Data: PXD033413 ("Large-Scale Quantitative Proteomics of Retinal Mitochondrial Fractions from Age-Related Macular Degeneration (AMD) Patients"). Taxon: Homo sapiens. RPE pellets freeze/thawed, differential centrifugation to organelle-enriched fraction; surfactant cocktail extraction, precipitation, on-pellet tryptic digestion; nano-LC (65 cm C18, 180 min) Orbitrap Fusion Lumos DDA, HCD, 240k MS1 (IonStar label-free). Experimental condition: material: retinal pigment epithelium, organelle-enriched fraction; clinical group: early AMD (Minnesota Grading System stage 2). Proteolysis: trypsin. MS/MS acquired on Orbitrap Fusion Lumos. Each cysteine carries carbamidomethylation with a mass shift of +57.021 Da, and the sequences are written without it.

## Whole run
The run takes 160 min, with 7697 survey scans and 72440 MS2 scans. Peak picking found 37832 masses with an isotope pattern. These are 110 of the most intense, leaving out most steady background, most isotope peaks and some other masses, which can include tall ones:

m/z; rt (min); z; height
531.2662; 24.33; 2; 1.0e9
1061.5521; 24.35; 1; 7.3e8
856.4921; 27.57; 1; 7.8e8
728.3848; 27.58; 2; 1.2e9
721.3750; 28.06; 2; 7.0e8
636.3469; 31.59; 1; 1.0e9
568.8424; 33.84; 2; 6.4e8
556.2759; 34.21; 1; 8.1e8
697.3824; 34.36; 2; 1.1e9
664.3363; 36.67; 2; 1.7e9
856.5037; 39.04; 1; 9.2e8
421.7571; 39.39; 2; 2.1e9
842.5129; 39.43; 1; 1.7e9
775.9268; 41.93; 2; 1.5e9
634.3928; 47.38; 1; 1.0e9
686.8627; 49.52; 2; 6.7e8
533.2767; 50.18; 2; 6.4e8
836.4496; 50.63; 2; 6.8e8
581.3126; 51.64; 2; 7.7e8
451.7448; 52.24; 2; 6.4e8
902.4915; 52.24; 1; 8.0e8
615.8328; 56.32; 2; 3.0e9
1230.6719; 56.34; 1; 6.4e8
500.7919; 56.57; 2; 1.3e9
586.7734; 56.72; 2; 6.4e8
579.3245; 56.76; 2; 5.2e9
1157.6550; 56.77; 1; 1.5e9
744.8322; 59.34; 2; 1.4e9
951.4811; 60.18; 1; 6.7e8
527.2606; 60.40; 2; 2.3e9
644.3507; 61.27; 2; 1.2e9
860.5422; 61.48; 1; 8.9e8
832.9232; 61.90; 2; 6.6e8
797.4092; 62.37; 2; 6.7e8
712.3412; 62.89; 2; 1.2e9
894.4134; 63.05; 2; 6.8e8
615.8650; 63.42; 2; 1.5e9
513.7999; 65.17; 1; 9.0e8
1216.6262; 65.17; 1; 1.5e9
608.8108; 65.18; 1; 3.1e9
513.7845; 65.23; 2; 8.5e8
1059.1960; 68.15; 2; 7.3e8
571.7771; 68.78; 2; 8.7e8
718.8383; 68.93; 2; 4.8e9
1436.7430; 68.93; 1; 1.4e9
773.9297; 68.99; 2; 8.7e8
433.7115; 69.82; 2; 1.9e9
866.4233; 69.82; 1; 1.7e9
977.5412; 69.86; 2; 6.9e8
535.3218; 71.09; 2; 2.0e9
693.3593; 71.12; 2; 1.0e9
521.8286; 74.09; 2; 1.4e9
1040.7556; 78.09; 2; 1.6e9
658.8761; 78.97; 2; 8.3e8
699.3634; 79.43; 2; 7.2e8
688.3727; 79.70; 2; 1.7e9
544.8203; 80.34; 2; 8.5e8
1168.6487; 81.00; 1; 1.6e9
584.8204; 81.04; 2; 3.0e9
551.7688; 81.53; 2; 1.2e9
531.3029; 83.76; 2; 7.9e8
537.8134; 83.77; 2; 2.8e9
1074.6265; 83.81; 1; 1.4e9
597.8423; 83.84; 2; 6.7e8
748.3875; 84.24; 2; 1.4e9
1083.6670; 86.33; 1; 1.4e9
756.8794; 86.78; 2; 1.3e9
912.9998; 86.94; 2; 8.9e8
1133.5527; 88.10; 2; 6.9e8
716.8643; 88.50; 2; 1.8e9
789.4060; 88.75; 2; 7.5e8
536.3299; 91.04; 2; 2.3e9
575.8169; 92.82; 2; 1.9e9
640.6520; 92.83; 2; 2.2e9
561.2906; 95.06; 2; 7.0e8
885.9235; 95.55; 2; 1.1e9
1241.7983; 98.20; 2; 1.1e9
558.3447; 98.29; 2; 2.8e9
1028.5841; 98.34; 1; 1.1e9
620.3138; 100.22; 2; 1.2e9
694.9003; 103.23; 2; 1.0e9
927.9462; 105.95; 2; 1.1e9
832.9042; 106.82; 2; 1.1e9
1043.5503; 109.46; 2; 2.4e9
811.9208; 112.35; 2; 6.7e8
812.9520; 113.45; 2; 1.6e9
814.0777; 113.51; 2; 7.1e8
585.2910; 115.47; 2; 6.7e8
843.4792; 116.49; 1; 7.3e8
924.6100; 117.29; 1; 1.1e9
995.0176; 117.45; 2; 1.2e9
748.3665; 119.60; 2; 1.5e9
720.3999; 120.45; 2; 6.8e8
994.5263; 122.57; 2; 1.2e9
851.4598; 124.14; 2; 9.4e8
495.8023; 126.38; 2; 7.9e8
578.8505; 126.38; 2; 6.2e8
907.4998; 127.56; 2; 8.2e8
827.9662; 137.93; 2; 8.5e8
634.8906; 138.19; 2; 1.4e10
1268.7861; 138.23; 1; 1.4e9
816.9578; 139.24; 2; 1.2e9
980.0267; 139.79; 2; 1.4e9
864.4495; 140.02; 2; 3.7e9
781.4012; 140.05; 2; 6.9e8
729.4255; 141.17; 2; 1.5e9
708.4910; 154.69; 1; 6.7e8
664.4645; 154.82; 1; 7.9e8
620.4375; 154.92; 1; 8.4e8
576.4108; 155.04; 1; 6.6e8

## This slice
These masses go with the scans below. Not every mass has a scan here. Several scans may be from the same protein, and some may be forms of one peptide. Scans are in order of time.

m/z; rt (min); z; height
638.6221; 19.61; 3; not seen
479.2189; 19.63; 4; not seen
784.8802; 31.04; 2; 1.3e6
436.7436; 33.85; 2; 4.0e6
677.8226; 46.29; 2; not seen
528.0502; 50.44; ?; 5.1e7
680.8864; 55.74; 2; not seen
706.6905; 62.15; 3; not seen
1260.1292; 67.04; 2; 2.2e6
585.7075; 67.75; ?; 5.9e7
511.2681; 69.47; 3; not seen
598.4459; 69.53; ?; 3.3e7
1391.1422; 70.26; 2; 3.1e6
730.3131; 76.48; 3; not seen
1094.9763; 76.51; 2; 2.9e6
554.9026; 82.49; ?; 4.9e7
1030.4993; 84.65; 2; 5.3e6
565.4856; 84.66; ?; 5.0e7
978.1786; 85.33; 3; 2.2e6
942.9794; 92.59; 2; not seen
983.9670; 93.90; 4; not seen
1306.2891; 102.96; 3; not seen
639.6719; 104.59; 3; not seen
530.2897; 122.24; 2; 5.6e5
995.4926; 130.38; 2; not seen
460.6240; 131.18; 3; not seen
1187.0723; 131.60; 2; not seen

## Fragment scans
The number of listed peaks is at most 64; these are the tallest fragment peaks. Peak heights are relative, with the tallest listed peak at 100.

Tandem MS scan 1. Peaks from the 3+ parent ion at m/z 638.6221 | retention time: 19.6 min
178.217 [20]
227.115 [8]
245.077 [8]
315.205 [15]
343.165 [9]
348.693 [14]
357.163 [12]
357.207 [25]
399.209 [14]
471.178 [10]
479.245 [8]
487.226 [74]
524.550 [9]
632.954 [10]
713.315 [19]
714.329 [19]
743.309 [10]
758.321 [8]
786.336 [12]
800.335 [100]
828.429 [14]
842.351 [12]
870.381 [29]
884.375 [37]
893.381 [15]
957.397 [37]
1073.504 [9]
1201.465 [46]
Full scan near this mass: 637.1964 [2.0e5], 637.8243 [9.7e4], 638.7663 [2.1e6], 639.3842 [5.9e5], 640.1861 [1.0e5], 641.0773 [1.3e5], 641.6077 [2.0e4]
Candidates:
1) SRENPEEDEDQRNPAK: 99%
From: Sterol O-acyltransferase 1 (SOAT1, P35610)
Assignments: {"227.12": "b2-17", "245.08": "ED internal", "315.21": "y3", "348.69": "y6-17(2+)", "357.16": "b6(2+)", "357.21": "y6(2+)", "399.21": "QRN internal", "479.25": "y8(2+)", "487.23": "b4", "632.95": "prec-17(3+)", "713.32": "b6", "714.33": "y12(2+)", "743.31": "b12(2+)", "800.34": "b13(2+)", "828.43": "y7", "842.35": "b7", "884.38": "b15(2+)", "957.40": "b8", "1201.47": "b10"}

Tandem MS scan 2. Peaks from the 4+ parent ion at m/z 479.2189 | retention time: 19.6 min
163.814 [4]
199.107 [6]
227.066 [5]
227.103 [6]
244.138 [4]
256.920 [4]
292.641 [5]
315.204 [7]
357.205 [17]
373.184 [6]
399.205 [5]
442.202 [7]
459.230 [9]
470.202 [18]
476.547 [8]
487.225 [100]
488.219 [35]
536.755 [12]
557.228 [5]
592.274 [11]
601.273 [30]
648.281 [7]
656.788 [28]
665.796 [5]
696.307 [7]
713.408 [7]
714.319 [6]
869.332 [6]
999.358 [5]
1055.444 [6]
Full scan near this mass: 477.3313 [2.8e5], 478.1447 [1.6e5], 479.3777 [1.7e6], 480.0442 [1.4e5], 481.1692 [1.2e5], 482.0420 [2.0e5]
Same neutral mass as scan 1, at another charge and at about the same time. The peaks in common include scan 1's b4, y3, y6(2+) and y12(2+).
Candidates:
1) SRENPEEDEDQRNPAK: 99%
From: Sterol O-acyltransferase 1 (SOAT1, P35610)
Assignments: {"199.11": "PE-28 internal", "227.10": "PE internal", "244.14": "b2", "292.64": "b5(2+)", "315.20": "y3", "357.21": "y6(2+)", "373.18": "b3", "459.23": "a4", "470.20": "b4-17", "476.55": "y12(3+)", "487.23": "b4", "536.76": "y9(2+)", "592.27": "y10-18(2+)", "601.27": "y10(2+)", "656.79": "y11-18(2+)", "665.80": "y11(2+)", "696.31": "b6-17", "713.41": "y6", "714.32": "y12(2+)"}

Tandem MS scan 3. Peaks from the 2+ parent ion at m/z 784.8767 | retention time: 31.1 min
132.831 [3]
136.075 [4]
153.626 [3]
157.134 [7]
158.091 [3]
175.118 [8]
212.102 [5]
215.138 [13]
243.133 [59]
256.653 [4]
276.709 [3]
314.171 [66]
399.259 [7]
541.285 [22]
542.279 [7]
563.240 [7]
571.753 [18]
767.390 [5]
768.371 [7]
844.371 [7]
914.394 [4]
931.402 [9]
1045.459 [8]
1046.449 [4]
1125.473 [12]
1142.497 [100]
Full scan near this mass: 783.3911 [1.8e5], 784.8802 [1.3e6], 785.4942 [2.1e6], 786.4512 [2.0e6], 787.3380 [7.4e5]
Candidates:
1) LEAIPNSGMDHTQR: 99%
From: Choline transporter-like protein 1 (SLC44A1, Q8WWI5)
Assignments: {"158.09": "y1-17", "175.12": "y1", "212.10": "PN internal", "215.14": "a2", "243.13": "b2", "314.17": "b3", "541.29": "y4", "563.24": "y10-17(2+)", "571.75": "y10(2+)", "844.37": "y7", "931.40": "y8", "1125.47": "y10-17", "1142.50": "y10"}

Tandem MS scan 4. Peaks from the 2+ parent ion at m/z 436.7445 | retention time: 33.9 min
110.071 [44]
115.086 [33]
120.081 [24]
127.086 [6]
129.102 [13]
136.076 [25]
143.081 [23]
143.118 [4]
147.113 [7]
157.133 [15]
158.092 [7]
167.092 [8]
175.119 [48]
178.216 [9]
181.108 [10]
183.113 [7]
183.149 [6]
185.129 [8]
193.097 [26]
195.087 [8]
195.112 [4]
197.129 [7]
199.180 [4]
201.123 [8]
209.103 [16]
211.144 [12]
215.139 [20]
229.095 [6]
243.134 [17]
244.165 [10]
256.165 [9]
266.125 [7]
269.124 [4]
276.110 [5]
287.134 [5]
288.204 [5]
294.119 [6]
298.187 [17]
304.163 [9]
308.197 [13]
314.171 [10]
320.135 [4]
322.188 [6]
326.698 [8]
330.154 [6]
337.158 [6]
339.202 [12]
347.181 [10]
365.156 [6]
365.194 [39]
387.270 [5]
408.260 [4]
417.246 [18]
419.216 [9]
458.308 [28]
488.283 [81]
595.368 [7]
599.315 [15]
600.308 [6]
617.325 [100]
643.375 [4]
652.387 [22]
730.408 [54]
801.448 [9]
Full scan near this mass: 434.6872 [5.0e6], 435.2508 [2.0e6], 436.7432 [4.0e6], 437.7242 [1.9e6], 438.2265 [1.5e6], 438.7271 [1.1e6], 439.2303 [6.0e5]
Candidates:
1) AALEAIER: 99%
From: Carnitine O-palmitoyltransferase 1, muscle isoform (CPT1B, Q92523)
Assignments: {"115.09": "a2", "143.08": "b2", "157.13": "AL-28 internal", "158.09": "y1-17", "175.12": "y1", "185.13": "AL internal", "215.14": "LE-28 internal", "243.13": "LE internal", "256.17": "b3", "287.13": "y2-17", "304.16": "y2", "314.17": "ALE internal", "417.25": "y3", "488.28": "y4", "599.32": "y5-18", "617.33": "y5", "730.41": "y6", "801.45": "y7"}

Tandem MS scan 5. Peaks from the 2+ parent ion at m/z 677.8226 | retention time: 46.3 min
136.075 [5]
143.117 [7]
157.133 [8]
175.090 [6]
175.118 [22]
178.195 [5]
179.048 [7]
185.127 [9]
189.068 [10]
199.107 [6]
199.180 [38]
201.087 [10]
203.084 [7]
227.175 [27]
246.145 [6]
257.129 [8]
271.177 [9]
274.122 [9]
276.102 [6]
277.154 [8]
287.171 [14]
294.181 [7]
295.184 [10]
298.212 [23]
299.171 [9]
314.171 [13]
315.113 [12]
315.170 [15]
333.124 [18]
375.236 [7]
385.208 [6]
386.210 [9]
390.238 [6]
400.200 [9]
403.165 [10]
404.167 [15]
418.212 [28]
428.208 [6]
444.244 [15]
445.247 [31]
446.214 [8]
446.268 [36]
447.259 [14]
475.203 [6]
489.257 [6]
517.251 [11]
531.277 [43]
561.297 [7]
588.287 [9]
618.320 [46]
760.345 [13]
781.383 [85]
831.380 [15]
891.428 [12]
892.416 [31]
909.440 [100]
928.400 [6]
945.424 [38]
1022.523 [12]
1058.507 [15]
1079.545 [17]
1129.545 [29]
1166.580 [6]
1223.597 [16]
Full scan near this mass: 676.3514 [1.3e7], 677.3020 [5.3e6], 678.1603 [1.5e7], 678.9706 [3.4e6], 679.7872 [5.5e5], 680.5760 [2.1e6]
Candidates:
1) MGSGIQYGDASLR: 99%
From: Ras-related protein Rab-4B (RAB4B, P61018)
Assignments: {"136.08": "immonium Y", "175.12": "y1", "189.07": "b2", "271.18": "y2-17", "276.10": "b3", "299.17": "GIQ internal", "315.11": "b4-18", "333.12": "b4", "375.24": "y3", "446.27": "y4", "531.28": "y10-18(2+)", "561.30": "y5", "618.32": "y6", "781.38": "y7", "891.43": "y8-18", "892.42": "y8-17", "909.44": "y8", "1022.52": "y9", "1079.55": "y10", "1166.58": "y11", "1223.60": "y12"}
Probably mixed in: LIAINANDPEASK/2 at m/z 678.36, with b2 227.18, b3 298.21, y7 760.35, y8 831.38, y9 945.42, y10 1058.51, y11 1129.55

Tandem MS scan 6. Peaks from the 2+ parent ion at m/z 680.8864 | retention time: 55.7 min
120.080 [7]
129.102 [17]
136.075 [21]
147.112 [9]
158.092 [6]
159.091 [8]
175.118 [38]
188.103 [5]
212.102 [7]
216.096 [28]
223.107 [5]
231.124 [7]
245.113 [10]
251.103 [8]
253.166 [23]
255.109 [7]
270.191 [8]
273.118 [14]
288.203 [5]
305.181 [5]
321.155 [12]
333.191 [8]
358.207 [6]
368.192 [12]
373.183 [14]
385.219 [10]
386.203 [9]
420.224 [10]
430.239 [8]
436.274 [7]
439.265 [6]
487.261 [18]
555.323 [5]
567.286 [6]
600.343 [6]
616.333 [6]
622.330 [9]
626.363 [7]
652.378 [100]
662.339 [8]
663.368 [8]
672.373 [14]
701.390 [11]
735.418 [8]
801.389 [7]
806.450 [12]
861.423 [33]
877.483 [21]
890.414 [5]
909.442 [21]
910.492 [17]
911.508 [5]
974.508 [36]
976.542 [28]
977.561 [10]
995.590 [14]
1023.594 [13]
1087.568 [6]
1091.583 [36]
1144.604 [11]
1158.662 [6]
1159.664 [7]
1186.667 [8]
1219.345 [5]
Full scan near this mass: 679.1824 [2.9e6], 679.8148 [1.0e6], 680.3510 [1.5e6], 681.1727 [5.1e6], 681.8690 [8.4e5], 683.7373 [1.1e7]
Candidates:
1) LRDVAALNGLYR: 99%
From: ER membrane protein complex subunit 10 (EMC10, Q5UCC4)
Assignments: {"136.08": "immonium Y", "158.09": "y1-17", "175.12": "y1", "253.17": "b2-17", "270.19": "b2", "321.16": "y2-17", "368.19": "b3-17", "385.22": "b3", "555.32": "b5", "622.33": "y5", "626.36": "b6", "672.37": "prec-17(2+)", "735.42": "y6", "806.45": "y7", "877.48": "y8", "976.54": "y9", "995.59": "a10", "1023.59": "b10", "1091.58": "y10", "1158.66": "a11", "1159.66": "a11+i", "1186.67": "b11"}

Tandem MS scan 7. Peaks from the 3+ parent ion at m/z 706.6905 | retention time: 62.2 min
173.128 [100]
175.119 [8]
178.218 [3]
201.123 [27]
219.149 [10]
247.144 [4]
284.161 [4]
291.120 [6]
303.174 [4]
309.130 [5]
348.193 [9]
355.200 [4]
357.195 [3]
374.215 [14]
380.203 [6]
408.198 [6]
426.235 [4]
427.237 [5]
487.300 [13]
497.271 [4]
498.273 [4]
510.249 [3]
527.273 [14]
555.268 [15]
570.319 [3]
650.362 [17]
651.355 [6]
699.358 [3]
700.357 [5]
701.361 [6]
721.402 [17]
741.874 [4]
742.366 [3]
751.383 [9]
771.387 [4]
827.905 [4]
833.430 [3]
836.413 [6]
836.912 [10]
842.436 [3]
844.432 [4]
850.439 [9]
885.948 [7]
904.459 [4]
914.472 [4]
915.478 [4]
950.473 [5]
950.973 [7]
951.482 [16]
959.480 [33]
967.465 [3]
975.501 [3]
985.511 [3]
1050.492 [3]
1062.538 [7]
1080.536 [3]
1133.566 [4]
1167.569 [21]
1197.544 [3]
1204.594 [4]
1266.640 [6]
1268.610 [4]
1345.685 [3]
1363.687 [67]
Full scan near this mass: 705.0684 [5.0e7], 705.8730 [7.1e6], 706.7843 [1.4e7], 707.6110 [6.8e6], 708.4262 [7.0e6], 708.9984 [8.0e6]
Candidates:
1) TVFVGNHPVSETEAYIAQR: 99%
From: Phospholipid-transporting ATPase IG (ATP11C, Q8NB49)
Assignments: {"173.13": "a2", "175.12": "y1", "201.12": "b2", "219.15": "VF-28 internal", "247.14": "VF internal", "284.16": "PVS internal", "303.17": "y2", "309.13": "GNH internal", "348.19": "b3", "357.20": "y3-17", "374.22": "y3", "408.20": "VGNH internal", "487.30": "y4", "650.36": "y5", "721.40": "y6", "741.87": "y13-18(2+)", "742.37": "y13-17(2+)", "827.91": "y15-17(2+)", "833.43": "y7-17", "836.41": "y15(2+)", "836.91": "y15(2+)+i", "850.44": "y7", "885.95": "y16(2+)", "950.47": "y17-18(2+)", "950.97": "y17-17(2+)", "951.48": "y8", "959.48": "y17(2+)", "1062.54": "y9-18", "1080.54": "y9", "1167.57": "b11", "1266.64": "y11", "1268.61": "b12", "1345.69": "y12-18", "1363.69": "y12"}

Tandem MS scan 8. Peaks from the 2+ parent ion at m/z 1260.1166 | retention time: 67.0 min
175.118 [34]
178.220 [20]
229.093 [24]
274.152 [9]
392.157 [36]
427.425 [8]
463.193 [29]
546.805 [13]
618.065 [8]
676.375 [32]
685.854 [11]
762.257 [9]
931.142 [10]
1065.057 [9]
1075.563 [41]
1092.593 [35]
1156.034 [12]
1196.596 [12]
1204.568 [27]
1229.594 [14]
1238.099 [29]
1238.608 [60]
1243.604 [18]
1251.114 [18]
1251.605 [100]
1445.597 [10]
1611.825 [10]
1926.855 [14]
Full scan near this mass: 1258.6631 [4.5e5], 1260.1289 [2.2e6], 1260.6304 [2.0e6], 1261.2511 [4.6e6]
Candidates:
1) NNYALNTTATYAEPYRPIQYR: 90%
From: Plakophilin-4 (PKP4, Q99569)
Assignments: {"175.12": "y1", "229.09": "b2", "392.16": "b3", "463.19": "b4", "676.38": "y5", "1075.56": "y8-17", "1092.59": "y8", "1251.11": "prec-18(2+)", "1251.61": "prec-17(2+)"}

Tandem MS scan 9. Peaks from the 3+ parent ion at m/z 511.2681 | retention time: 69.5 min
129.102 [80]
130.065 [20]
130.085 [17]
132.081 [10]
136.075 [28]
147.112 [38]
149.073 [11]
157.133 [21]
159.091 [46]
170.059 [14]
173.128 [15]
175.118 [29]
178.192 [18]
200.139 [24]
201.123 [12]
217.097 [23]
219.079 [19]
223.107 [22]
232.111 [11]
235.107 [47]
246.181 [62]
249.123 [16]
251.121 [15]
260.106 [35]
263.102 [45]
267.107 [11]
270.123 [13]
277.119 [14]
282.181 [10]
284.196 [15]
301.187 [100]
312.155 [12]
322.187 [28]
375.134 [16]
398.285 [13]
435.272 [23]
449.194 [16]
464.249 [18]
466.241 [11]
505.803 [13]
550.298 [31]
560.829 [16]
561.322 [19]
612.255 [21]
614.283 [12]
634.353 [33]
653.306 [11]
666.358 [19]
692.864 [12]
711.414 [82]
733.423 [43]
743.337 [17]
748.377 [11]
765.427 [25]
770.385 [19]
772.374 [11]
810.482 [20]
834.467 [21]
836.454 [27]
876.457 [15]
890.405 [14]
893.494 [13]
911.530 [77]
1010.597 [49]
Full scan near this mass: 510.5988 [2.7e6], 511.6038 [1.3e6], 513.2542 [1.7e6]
Candidates:
1) FDMQVTVPRPDVK: 99%
From: ATP-dependent zinc metalloprotease YME1L1 (YME1L1, Q96TA2)
Assignments: {"129.10": "y1-18", "130.09": "y1-17", "147.11": "y1", "235.11": "a2", "246.18": "y2", "263.10": "b2", "312.16": "PDV internal", "375.13": "DMQ internal", "466.24": "PRPD internal", "505.80": "y9(2+)", "560.83": "y10-18(2+)", "561.32": "y10-17(2+)", "692.86": "y12(2+)", "711.41": "y6", "810.48": "y7", "911.53": "y8", "1010.60": "y9"}
Probably mixed in: WTVGLYPGK/2 at m/z 510.78, with y3 301.19, y4 464.25, y6 634.35, y7 733.42, y8 834.47

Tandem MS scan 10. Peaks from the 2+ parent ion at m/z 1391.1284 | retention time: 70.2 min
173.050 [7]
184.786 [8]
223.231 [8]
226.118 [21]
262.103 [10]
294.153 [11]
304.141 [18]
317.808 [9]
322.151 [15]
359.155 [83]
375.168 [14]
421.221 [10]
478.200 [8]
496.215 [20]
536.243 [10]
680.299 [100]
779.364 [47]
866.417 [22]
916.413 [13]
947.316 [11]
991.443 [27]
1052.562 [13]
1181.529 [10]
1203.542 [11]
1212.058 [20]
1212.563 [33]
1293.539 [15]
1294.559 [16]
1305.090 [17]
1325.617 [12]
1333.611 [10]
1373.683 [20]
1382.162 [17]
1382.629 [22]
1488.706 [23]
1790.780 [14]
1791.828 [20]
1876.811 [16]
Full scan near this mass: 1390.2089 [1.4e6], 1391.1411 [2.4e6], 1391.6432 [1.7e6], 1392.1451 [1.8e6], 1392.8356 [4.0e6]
Candidates:
1) ATPYNYPVPVRDDGNMPDVPSHPQD: 90%
From: NADH dehydrogenase [ubiquinone] 1 alpha subcomplex subunit 3 (NDUFA3, O95167)
Assignments: {"226.12": "PQ internal", "262.10": "y2", "304.14": "PSH-18 internal", "322.15": "PSH internal", "359.16": "y3", "375.17": "PYN internal", "421.22": "VPSH internal", "478.20": "y4-18", "496.22": "y4", "680.30": "y6", "779.36": "y7", "991.44": "y9", "1203.54": "b22-17(2+)", "1212.06": "b22(2+)", "1212.56": "b22(2+)+i", "1293.54": "y12", "1305.09": "y23(2+)", "1373.68": "b12", "1382.63": "prec-17(2+)", "1488.71": "b13"}

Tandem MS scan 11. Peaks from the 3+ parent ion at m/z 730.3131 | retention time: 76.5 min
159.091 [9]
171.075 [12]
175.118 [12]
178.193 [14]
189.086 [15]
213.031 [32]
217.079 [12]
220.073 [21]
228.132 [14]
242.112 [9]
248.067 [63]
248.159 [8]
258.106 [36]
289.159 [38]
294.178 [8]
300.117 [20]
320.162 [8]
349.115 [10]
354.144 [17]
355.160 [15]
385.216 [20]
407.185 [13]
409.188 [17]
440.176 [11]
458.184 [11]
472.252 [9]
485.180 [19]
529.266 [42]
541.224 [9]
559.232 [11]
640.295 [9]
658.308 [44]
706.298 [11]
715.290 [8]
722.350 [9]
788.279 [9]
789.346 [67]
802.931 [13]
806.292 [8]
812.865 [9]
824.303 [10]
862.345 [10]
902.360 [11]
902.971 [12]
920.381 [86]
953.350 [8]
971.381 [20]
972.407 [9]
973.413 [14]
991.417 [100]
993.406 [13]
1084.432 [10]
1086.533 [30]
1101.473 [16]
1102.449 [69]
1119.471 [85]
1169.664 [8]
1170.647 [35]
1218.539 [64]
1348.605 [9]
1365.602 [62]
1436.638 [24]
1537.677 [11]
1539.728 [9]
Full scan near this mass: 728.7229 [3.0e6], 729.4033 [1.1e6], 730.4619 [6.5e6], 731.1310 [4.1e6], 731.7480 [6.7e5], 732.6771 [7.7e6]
Candidates:
1) SCTSESTAFVQAMMEGSHTK: 99%
From: Carnitine O-palmitoyltransferase 1, muscle isoform (CPT1B, Q92523)
Assignments: {"171.08": "TS-18 internal", "189.09": "TS internal", "217.08": "SE internal", "220.07": "a2", "228.13": "VQ internal", "248.07": "b2", "248.16": "y2", "349.12": "b3", "385.22": "y3", "407.19": "STAF internal", "472.25": "y4", "529.27": "y5", "640.30": "y6-18", "658.31": "y6", "789.35": "y7", "806.29": "b8-18", "812.87": "y15(2+)", "824.30": "b8", "902.36": "y8-18", "920.38": "y8", "953.35": "b9-18", "971.38": "b9", "973.41": "y9-18", "991.42": "y9", "1101.47": "y10-18", "1102.45": "y10-17", "1119.47": "y10", "1218.54": "y11", "1348.61": "y12-17", "1365.60": "y12", "1436.64": "y13", "1537.68": "y14"}

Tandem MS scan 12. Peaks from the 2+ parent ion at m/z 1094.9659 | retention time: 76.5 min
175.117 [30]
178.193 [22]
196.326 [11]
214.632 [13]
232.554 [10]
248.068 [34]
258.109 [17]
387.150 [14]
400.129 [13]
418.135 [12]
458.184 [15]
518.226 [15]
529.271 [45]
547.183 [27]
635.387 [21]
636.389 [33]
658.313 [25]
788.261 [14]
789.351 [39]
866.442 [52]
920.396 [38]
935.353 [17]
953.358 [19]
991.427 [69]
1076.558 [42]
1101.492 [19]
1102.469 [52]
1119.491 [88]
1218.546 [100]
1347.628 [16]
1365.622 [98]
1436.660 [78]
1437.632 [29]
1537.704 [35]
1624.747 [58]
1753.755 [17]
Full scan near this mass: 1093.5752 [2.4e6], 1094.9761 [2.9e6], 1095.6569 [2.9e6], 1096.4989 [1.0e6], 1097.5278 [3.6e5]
Same neutral mass as scan 11, in a different charge state and at about the same time. Recurring here: that scan's y7, y8, y9, y10, y11, y12, y13 and y14.
Candidates:
1) SCTSESTAFVQAMMEGSHTK: 99%
From: Carnitine O-palmitoyltransferase 1, muscle isoform (CPT1B, Q92523)
Assignments: {"248.07": "b2", "418.14": "b4-18", "529.27": "y5", "547.18": "b5-18", "658.31": "y6", "789.35": "y7", "920.40": "y8", "953.36": "b9-18", "991.43": "y9", "1102.47": "y10-17", "1119.49": "y10", "1218.55": "y11", "1365.62": "y12", "1436.66": "y13", "1537.70": "y14", "1624.75": "y15"}

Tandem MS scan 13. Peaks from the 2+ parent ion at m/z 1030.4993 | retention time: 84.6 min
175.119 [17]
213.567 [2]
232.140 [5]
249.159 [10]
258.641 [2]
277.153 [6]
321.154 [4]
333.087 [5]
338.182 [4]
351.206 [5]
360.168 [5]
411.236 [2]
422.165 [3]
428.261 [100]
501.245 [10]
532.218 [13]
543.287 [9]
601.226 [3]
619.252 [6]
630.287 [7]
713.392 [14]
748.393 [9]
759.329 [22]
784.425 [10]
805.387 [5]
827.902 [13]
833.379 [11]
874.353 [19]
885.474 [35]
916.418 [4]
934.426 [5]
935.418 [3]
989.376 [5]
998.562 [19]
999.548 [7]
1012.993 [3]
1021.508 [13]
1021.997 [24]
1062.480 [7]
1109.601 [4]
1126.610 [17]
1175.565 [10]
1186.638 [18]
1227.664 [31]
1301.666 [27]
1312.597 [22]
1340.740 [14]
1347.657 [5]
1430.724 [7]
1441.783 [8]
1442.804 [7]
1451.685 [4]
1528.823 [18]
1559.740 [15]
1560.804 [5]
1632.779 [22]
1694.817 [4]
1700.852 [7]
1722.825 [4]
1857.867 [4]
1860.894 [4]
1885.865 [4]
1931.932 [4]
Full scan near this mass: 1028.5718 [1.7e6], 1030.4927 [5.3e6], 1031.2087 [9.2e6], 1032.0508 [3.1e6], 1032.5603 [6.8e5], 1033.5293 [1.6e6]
Candidates:
1) YLESVRPLLDDEEYYR: 99%
From: Carnitine O-palmitoyltransferase 1, muscle isoform (CPT1B, Q92523)
Assignments: {"175.12": "y1", "249.16": "a2", "277.15": "b2", "321.15": "y2-17", "338.18": "y2", "501.25": "y3", "630.29": "y4", "748.39": "b6", "759.33": "y5", "827.90": "y13(2+)", "874.35": "y6", "934.43": "b15-18(2+)", "989.38": "y7", "1021.51": "prec-18(2+)", "1022.00": "prec-17(2+)", "1186.64": "b10", "1301.67": "b11", "1312.60": "y10", "1430.72": "b12", "1451.69": "y11-17", "1559.74": "b13", "1694.82": "a14", "1722.83": "b14", "1885.87": "b15"}
Probably mixed in: KACGDSTLTQITAGLDPVGR/2 at m/z 1030.52, with y2 232.14, b3 360.17, y4 428.26, b5 532.22, y5 543.29, y7 713.39, y8 784.43, b8 833.38, y9 885.47, y10 998.56, b10 1062.48, y11 1126.61, b11 1175.57, y12 1227.66, y13 1340.74, b13 1347.66, y15 1528.82, b16 1632.78, y18 1860.89, y19 1931.93

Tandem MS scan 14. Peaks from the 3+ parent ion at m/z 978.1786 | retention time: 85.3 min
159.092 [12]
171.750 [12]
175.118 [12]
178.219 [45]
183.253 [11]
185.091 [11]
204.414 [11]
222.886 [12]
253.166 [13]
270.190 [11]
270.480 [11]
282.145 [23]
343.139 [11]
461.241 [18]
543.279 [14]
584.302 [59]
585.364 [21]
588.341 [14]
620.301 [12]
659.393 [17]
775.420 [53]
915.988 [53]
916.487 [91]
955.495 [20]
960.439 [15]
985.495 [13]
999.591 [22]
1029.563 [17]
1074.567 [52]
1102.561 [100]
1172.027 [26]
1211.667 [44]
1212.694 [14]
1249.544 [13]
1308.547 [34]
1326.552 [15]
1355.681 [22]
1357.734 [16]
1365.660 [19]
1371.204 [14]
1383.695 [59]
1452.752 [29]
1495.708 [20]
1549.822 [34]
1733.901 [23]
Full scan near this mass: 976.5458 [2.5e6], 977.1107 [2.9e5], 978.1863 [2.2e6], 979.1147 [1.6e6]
Candidates:
1) LRPQSAQSSFPPSPGPSPDVQLATLAQR: 90%
From: Lipid droplet-regulating VLDL assembly factor AUP1 (AUP1, Q9Y679)
Assignments: {"175.12": "y1", "185.09": "PS internal", "253.17": "b2-17", "270.19": "b2", "282.15": "PPS internal", "543.28": "b10-17(2+)", "588.34": "y5", "659.39": "y6", "775.42": "y15(2+)", "915.99": "y18(2+)", "916.49": "y18(2+)+i", "955.50": "b9", "999.59": "y9", "1074.57": "a10", "1102.56": "b10", "1211.67": "y11", "1371.20": "b27-17(2+)", "1383.70": "b13", "1452.75": "y14", "1549.82": "y15", "1733.90": "y17"}

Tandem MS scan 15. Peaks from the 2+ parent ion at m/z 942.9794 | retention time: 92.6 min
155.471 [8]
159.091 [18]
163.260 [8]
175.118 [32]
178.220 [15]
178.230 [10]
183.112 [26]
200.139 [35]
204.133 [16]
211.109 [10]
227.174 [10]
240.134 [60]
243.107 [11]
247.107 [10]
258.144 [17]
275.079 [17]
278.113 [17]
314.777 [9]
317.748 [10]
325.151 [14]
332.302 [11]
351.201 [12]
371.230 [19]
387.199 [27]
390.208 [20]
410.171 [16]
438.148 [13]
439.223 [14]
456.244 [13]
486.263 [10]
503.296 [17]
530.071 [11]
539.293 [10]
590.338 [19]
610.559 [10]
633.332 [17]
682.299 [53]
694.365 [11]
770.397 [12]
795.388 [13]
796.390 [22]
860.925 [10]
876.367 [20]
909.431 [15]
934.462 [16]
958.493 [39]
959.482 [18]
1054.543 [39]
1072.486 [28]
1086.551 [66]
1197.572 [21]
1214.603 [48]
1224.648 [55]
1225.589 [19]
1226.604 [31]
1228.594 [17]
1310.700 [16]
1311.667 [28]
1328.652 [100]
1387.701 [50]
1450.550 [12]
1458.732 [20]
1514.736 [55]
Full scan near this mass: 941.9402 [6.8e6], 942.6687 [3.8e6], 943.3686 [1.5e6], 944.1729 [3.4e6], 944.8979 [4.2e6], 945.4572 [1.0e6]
Candidates:
1) GSLLWNQQD(-h2o)GTLSLSQR: 55%
2) GSLLWNQQDGT(-h2o)LSLSQR: 20%
3) GSLLWNQQDGTLS(-h2o)LSQR: 15%
4) anything else: 10%
Same sequence; the site is what is uncertain.
From: ER membrane protein complex subunit 10 (EMC10, Q5UCC4)
Assignments, taking the likeliest candidate: {"159.09": "immonium W", "175.12": "y1", "240.13": "b3-18", "258.14": "b3", "371.23": "b4", "390.21": "y3", "486.26": "y4-17", "503.30": "y4", "539.29": "b5-18", "934.46": "prec-17(2+)", "958.49": "y9", "1086.55": "y10", "1197.57": "y11-17", "1214.60": "y11", "1328.65": "y12", "1514.74": "y13"}

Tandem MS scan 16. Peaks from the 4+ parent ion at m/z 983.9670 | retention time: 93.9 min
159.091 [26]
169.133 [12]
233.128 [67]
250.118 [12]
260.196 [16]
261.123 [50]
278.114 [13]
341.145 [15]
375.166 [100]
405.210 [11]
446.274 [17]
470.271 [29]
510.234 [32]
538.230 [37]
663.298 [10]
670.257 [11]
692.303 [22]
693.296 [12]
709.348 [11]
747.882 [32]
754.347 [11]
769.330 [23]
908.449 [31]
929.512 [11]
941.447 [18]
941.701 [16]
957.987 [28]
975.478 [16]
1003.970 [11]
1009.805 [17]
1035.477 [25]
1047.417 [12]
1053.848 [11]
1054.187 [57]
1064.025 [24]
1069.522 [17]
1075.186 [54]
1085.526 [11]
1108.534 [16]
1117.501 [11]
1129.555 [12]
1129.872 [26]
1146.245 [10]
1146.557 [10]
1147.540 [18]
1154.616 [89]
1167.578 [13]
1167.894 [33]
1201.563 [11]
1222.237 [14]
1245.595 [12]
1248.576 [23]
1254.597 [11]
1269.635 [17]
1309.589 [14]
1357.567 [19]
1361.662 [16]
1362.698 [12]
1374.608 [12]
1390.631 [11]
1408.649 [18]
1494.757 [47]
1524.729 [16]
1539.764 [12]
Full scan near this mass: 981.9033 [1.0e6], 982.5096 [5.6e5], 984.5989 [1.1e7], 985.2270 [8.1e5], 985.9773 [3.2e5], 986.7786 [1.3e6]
Candidates:
1) ATPYNYPVPVRDDGNM(ox)PDVPSHPQDPQGPSLEWLK: 90%
From: NADH dehydrogenase [ubiquinone] 1 alpha subcomplex subunit 3 (NDUFA3, O95167)
Assignments: {"159.09": "immonium W", "260.20": "y2", "341.15": "PQD internal", "375.17": "PYN internal", "446.27": "y3", "538.23": "PYNY internal", "692.30": "b6-18", "747.88": "y13(2+)", "908.45": "y16(2+)", "929.51": "y8", "957.99": "y17(2+)", "1009.81": "y27(3+)", "1064.03": "y19(2+)", "1075.19": "y29(3+)", "1085.53": "b10-17", "1154.62": "y10", "1269.64": "y11", "1494.76": "y13"}

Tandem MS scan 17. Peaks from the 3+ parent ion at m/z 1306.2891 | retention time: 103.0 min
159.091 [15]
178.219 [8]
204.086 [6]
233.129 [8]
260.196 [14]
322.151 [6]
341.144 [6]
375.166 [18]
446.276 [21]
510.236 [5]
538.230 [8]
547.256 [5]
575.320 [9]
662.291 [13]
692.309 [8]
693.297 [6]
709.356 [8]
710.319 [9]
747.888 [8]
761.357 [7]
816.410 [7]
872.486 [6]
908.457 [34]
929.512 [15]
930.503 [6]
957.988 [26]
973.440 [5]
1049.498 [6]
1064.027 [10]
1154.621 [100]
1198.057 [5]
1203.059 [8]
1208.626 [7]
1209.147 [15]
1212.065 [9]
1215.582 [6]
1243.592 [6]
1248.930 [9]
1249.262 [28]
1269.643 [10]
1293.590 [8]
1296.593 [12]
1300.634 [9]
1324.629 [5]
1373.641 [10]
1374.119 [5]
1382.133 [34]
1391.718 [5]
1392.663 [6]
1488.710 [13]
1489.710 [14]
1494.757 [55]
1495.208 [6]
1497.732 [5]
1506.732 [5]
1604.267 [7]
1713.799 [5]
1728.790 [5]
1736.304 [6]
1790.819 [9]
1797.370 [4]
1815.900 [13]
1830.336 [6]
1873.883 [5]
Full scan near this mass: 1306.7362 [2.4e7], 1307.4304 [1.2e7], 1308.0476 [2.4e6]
Relative to scan 16, this peptide measures about 15.99 Da lighter. Recurring here: that scan's y8, y10, y11, y13, y13(2+), y16(2+), y17(2+) and y19(2+).
Candidates:
1) ATPYNYPVPVRDDGNMPDVPSHPQDPQGPSLEWLK: 90%
From: NADH dehydrogenase [ubiquinone] 1 alpha subcomplex subunit 3 (NDUFA3, O95167)
Assignments: {"159.09": "immonium W", "260.20": "y2", "322.15": "PSH internal", "341.14": "PQD internal", "375.17": "PYN internal", "446.28": "y3", "538.23": "PYNY internal", "547.26": "b5", "575.32": "y4", "662.29": "PSHPQD internal", "692.31": "b6-18", "693.30": "b6-17", "710.32": "b6", "747.89": "y13(2+)", "816.41": "y14(2+)", "872.49": "y7", "908.46": "y16(2+)", "929.51": "y8", "957.99": "y17(2+)", "1064.03": "y19(2+)", "1154.62": "y10", "1203.06": "b22-18(2+)", "1212.07": "b22(2+)", "1248.93": "y33(3+)", "1249.26": "y33(3+)+i", "1269.64": "y11", "1300.63": "prec-17(3+)", "1324.63": "b24(2+)", "1382.13": "b25(2+)", "1488.71": "b13", "1489.71": "b13+i", "1494.76": "y13", "1604.27": "y29(2+)", "1736.30": "b32(2+)", "1790.82": "b16", "1815.90": "y16"}

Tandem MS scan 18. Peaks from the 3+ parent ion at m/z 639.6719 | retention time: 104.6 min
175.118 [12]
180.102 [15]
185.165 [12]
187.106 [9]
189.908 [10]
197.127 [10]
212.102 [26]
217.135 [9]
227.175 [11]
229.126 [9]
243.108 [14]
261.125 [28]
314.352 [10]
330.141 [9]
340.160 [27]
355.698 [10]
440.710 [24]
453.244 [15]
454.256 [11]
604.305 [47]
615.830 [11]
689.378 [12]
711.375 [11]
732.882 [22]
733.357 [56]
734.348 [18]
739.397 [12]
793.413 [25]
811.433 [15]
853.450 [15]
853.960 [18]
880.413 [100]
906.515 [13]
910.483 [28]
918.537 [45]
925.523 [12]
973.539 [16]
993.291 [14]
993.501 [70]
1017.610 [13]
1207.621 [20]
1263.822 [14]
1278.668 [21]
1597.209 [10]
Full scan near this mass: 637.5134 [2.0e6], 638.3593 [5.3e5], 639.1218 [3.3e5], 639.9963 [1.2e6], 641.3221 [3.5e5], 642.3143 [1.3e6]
Candidates:
1) PNQLSVATLLFEGDREK: 99%
From: Alkyldihydroxyacetonephosphate synthase, peroxisomal (AGPS, O00116)
Assignments: {"187.11": "SV internal", "212.10": "b2", "227.18": "LL internal", "243.11": "NQ internal", "340.16": "b3", "440.71": "y7(2+)", "453.24": "b4", "604.31": "y5", "689.38": "y12(2+)", "732.88": "y13(2+)", "733.36": "y6", "793.41": "b8-18", "811.43": "b8", "853.45": "y15(2+)", "880.41": "y7", "906.52": "b9-18", "910.48": "y16(2+)", "993.50": "y8", "1207.62": "y10", "1278.67": "y11"}

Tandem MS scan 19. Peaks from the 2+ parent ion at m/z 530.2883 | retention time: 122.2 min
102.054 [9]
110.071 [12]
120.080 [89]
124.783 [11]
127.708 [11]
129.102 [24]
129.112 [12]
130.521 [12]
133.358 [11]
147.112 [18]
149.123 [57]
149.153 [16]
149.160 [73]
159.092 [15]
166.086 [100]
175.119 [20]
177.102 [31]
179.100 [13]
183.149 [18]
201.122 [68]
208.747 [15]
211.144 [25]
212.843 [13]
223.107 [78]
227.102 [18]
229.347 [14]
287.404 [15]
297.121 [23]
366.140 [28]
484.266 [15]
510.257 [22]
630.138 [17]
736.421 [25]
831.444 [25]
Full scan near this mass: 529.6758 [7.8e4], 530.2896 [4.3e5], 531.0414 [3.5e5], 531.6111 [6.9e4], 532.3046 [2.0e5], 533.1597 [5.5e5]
Candidates: unknown

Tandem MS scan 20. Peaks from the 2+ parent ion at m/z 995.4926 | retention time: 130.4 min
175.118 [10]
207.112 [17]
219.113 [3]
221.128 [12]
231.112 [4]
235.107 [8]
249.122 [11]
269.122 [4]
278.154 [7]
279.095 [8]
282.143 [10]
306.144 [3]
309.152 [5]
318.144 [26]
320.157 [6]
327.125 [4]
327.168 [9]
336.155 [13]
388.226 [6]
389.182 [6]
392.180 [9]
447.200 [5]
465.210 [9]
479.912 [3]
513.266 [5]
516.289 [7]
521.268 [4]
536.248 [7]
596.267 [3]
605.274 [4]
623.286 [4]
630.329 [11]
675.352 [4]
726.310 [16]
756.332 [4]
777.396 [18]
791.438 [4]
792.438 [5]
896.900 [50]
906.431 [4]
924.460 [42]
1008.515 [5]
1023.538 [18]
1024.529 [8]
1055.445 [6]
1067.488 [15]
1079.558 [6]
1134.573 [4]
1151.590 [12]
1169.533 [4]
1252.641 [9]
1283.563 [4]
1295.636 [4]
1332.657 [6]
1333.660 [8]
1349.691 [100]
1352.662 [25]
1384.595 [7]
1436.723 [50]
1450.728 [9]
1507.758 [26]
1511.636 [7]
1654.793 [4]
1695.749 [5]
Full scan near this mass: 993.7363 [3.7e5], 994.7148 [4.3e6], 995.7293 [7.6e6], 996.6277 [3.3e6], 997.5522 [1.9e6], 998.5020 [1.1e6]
Candidates:
1) SFTFASPTQVFFNGANVR: 99%
From: ATP synthase F(1) complex subunit delta, mitochondrial (ATP5F1D, P30049)
Assignments: {"175.12": "y1", "207.11": "a2", "219.11": "FA internal", "221.13": "FT-28 internal", "231.11": "FT-18 internal", "235.11": "b2", "249.12": "FT internal", "306.14": "FAS internal", "309.15": "PTQ-18 internal", "318.14": "b3-18", "320.16": "TFA internal", "327.17": "PTQ internal", "336.16": "b3", "388.23": "y3", "465.21": "b4-18", "516.29": "y5", "536.25": "b5-18", "623.29": "b6-18", "630.33": "y6", "675.35": "y12(2+)", "777.40": "y7", "924.46": "y8", "1023.54": "y9", "1134.57": "y10-17", "1151.59": "y10", "1252.64": "y11", "1332.66": "y12-17", "1333.66": "y12-17+i", "1349.69": "y12", "1436.72": "y13", "1507.76": "y14"}

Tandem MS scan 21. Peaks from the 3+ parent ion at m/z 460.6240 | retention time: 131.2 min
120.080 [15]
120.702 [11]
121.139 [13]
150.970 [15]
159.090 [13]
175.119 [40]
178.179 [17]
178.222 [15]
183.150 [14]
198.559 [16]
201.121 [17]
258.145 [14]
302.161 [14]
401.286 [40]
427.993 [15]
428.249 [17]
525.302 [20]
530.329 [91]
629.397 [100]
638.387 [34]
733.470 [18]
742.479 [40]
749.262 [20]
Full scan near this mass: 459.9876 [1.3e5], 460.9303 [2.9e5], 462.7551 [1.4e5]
Candidates:
1) EKGLPILVELLR: 99%
From: Plakophilin-4 (PKP4, Q99569) (or a close relative)
Assignments: {"175.12": "y1", "258.15": "b2", "401.29": "y3", "428.25": "b4", "525.30": "b5", "530.33": "y4", "629.40": "y5", "638.39": "b6", "742.48": "y6"}

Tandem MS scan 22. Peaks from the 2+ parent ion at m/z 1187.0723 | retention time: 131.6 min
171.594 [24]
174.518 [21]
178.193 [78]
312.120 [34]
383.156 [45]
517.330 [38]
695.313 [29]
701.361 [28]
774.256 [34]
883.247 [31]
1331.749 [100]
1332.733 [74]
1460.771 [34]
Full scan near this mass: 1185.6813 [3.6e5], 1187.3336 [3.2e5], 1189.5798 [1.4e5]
Candidates:
1) (pyro)-QEAASTGPGMEPETTATTILASVK: 60%
2) anything else: 40%
From: Plakophilin-4 (PKP4, Q99569), if the peptide is right
Assignments: {"312.12": "b3", "383.16": "b4", "517.33": "y5", "1331.75": "y13", "1460.77": "y14"}

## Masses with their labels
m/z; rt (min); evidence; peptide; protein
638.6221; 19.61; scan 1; SRENPEEDEDQRNPAK; SOAT1
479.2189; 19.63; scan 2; SRENPEEDEDQRNPAK; SOAT1
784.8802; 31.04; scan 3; LEAIPNSGMDHTQR; SLC44A1
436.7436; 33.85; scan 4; AALEAIER; CPT1B
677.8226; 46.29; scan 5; MGSGIQYGDASLR; RAB4B
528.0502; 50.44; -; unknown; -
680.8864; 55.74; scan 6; LRDVAALNGLYR; EMC10
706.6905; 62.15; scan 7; TVFVGNHPVSETEAYIAQR; ATP11C
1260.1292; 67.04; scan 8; NNYALNTTATYAEPYRPIQYR; PKP4
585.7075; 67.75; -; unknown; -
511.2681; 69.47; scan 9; FDMQVTVPRPDVK; YME1L1
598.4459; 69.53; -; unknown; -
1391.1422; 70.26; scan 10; ATPYNYPVPVRDDGNMPDVPSHPQD; NDUFA3
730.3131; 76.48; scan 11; SCTSESTAFVQAMMEGSHTK; CPT1B
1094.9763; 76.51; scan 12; SCTSESTAFVQAMMEGSHTK; CPT1B
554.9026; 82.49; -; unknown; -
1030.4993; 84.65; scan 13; YLESVRPLLDDEEYYR; CPT1B
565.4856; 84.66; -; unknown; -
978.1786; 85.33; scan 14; LRPQSAQSSFPPSPGPSPDVQLATLAQR; AUP1
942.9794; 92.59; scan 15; GSLLWNQQD(-h2o)GTLSLSQR (site uncertain); EMC10
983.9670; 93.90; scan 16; ATPYNYPVPVRDDGNM(ox)PDVPSHPQDPQGPSLEWLK; NDUFA3
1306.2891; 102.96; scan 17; ATPYNYPVPVRDDGNMPDVPSHPQDPQGPSLEWLK; NDUFA3
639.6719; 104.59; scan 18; PNQLSVATLLFEGDREK; AGPS
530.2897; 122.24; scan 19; unknown; -
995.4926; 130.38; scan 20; SFTFASPTQVFFNGANVR; ATP5F1D
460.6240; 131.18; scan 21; EKGLPILVELLR; PKP4 (or a close relative)
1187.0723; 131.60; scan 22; (pyro)-QEAASTGPGMEPETTATTILASVK (uncertain); PKP4, if the peptide is right

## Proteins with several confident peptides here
- Scans 4, 11, 12 and 13: 3 peptides of Carnitine O-palmitoyltransferase 1, muscle isoform (CPT1B, Q92523). These scans cover residues 188-203, 407-414 and 607-626 of its 772 residues.
- Scans 6 and 15: 2 peptides of ER membrane protein complex subunit 10 (EMC10, Q5UCC4). These scans cover residues 72-88 and 98-109 of its 262 residues.
- Scans 8 and 21: 2 peptides of Plakophilin-4 (PKP4, Q99569). These scans cover residues 468-488 and 871-882 of its 1192 residues. 1 of the peptides could also come from a close relative. Scan 22 may belong here too.
- Scans 10, 16 and 17: 2 peptides of NADH dehydrogenase [ubiquinone] 1 alpha subcomplex subunit 3 (NDUFA3, O95167). These scans cover residues 48-82 of its 84 residues.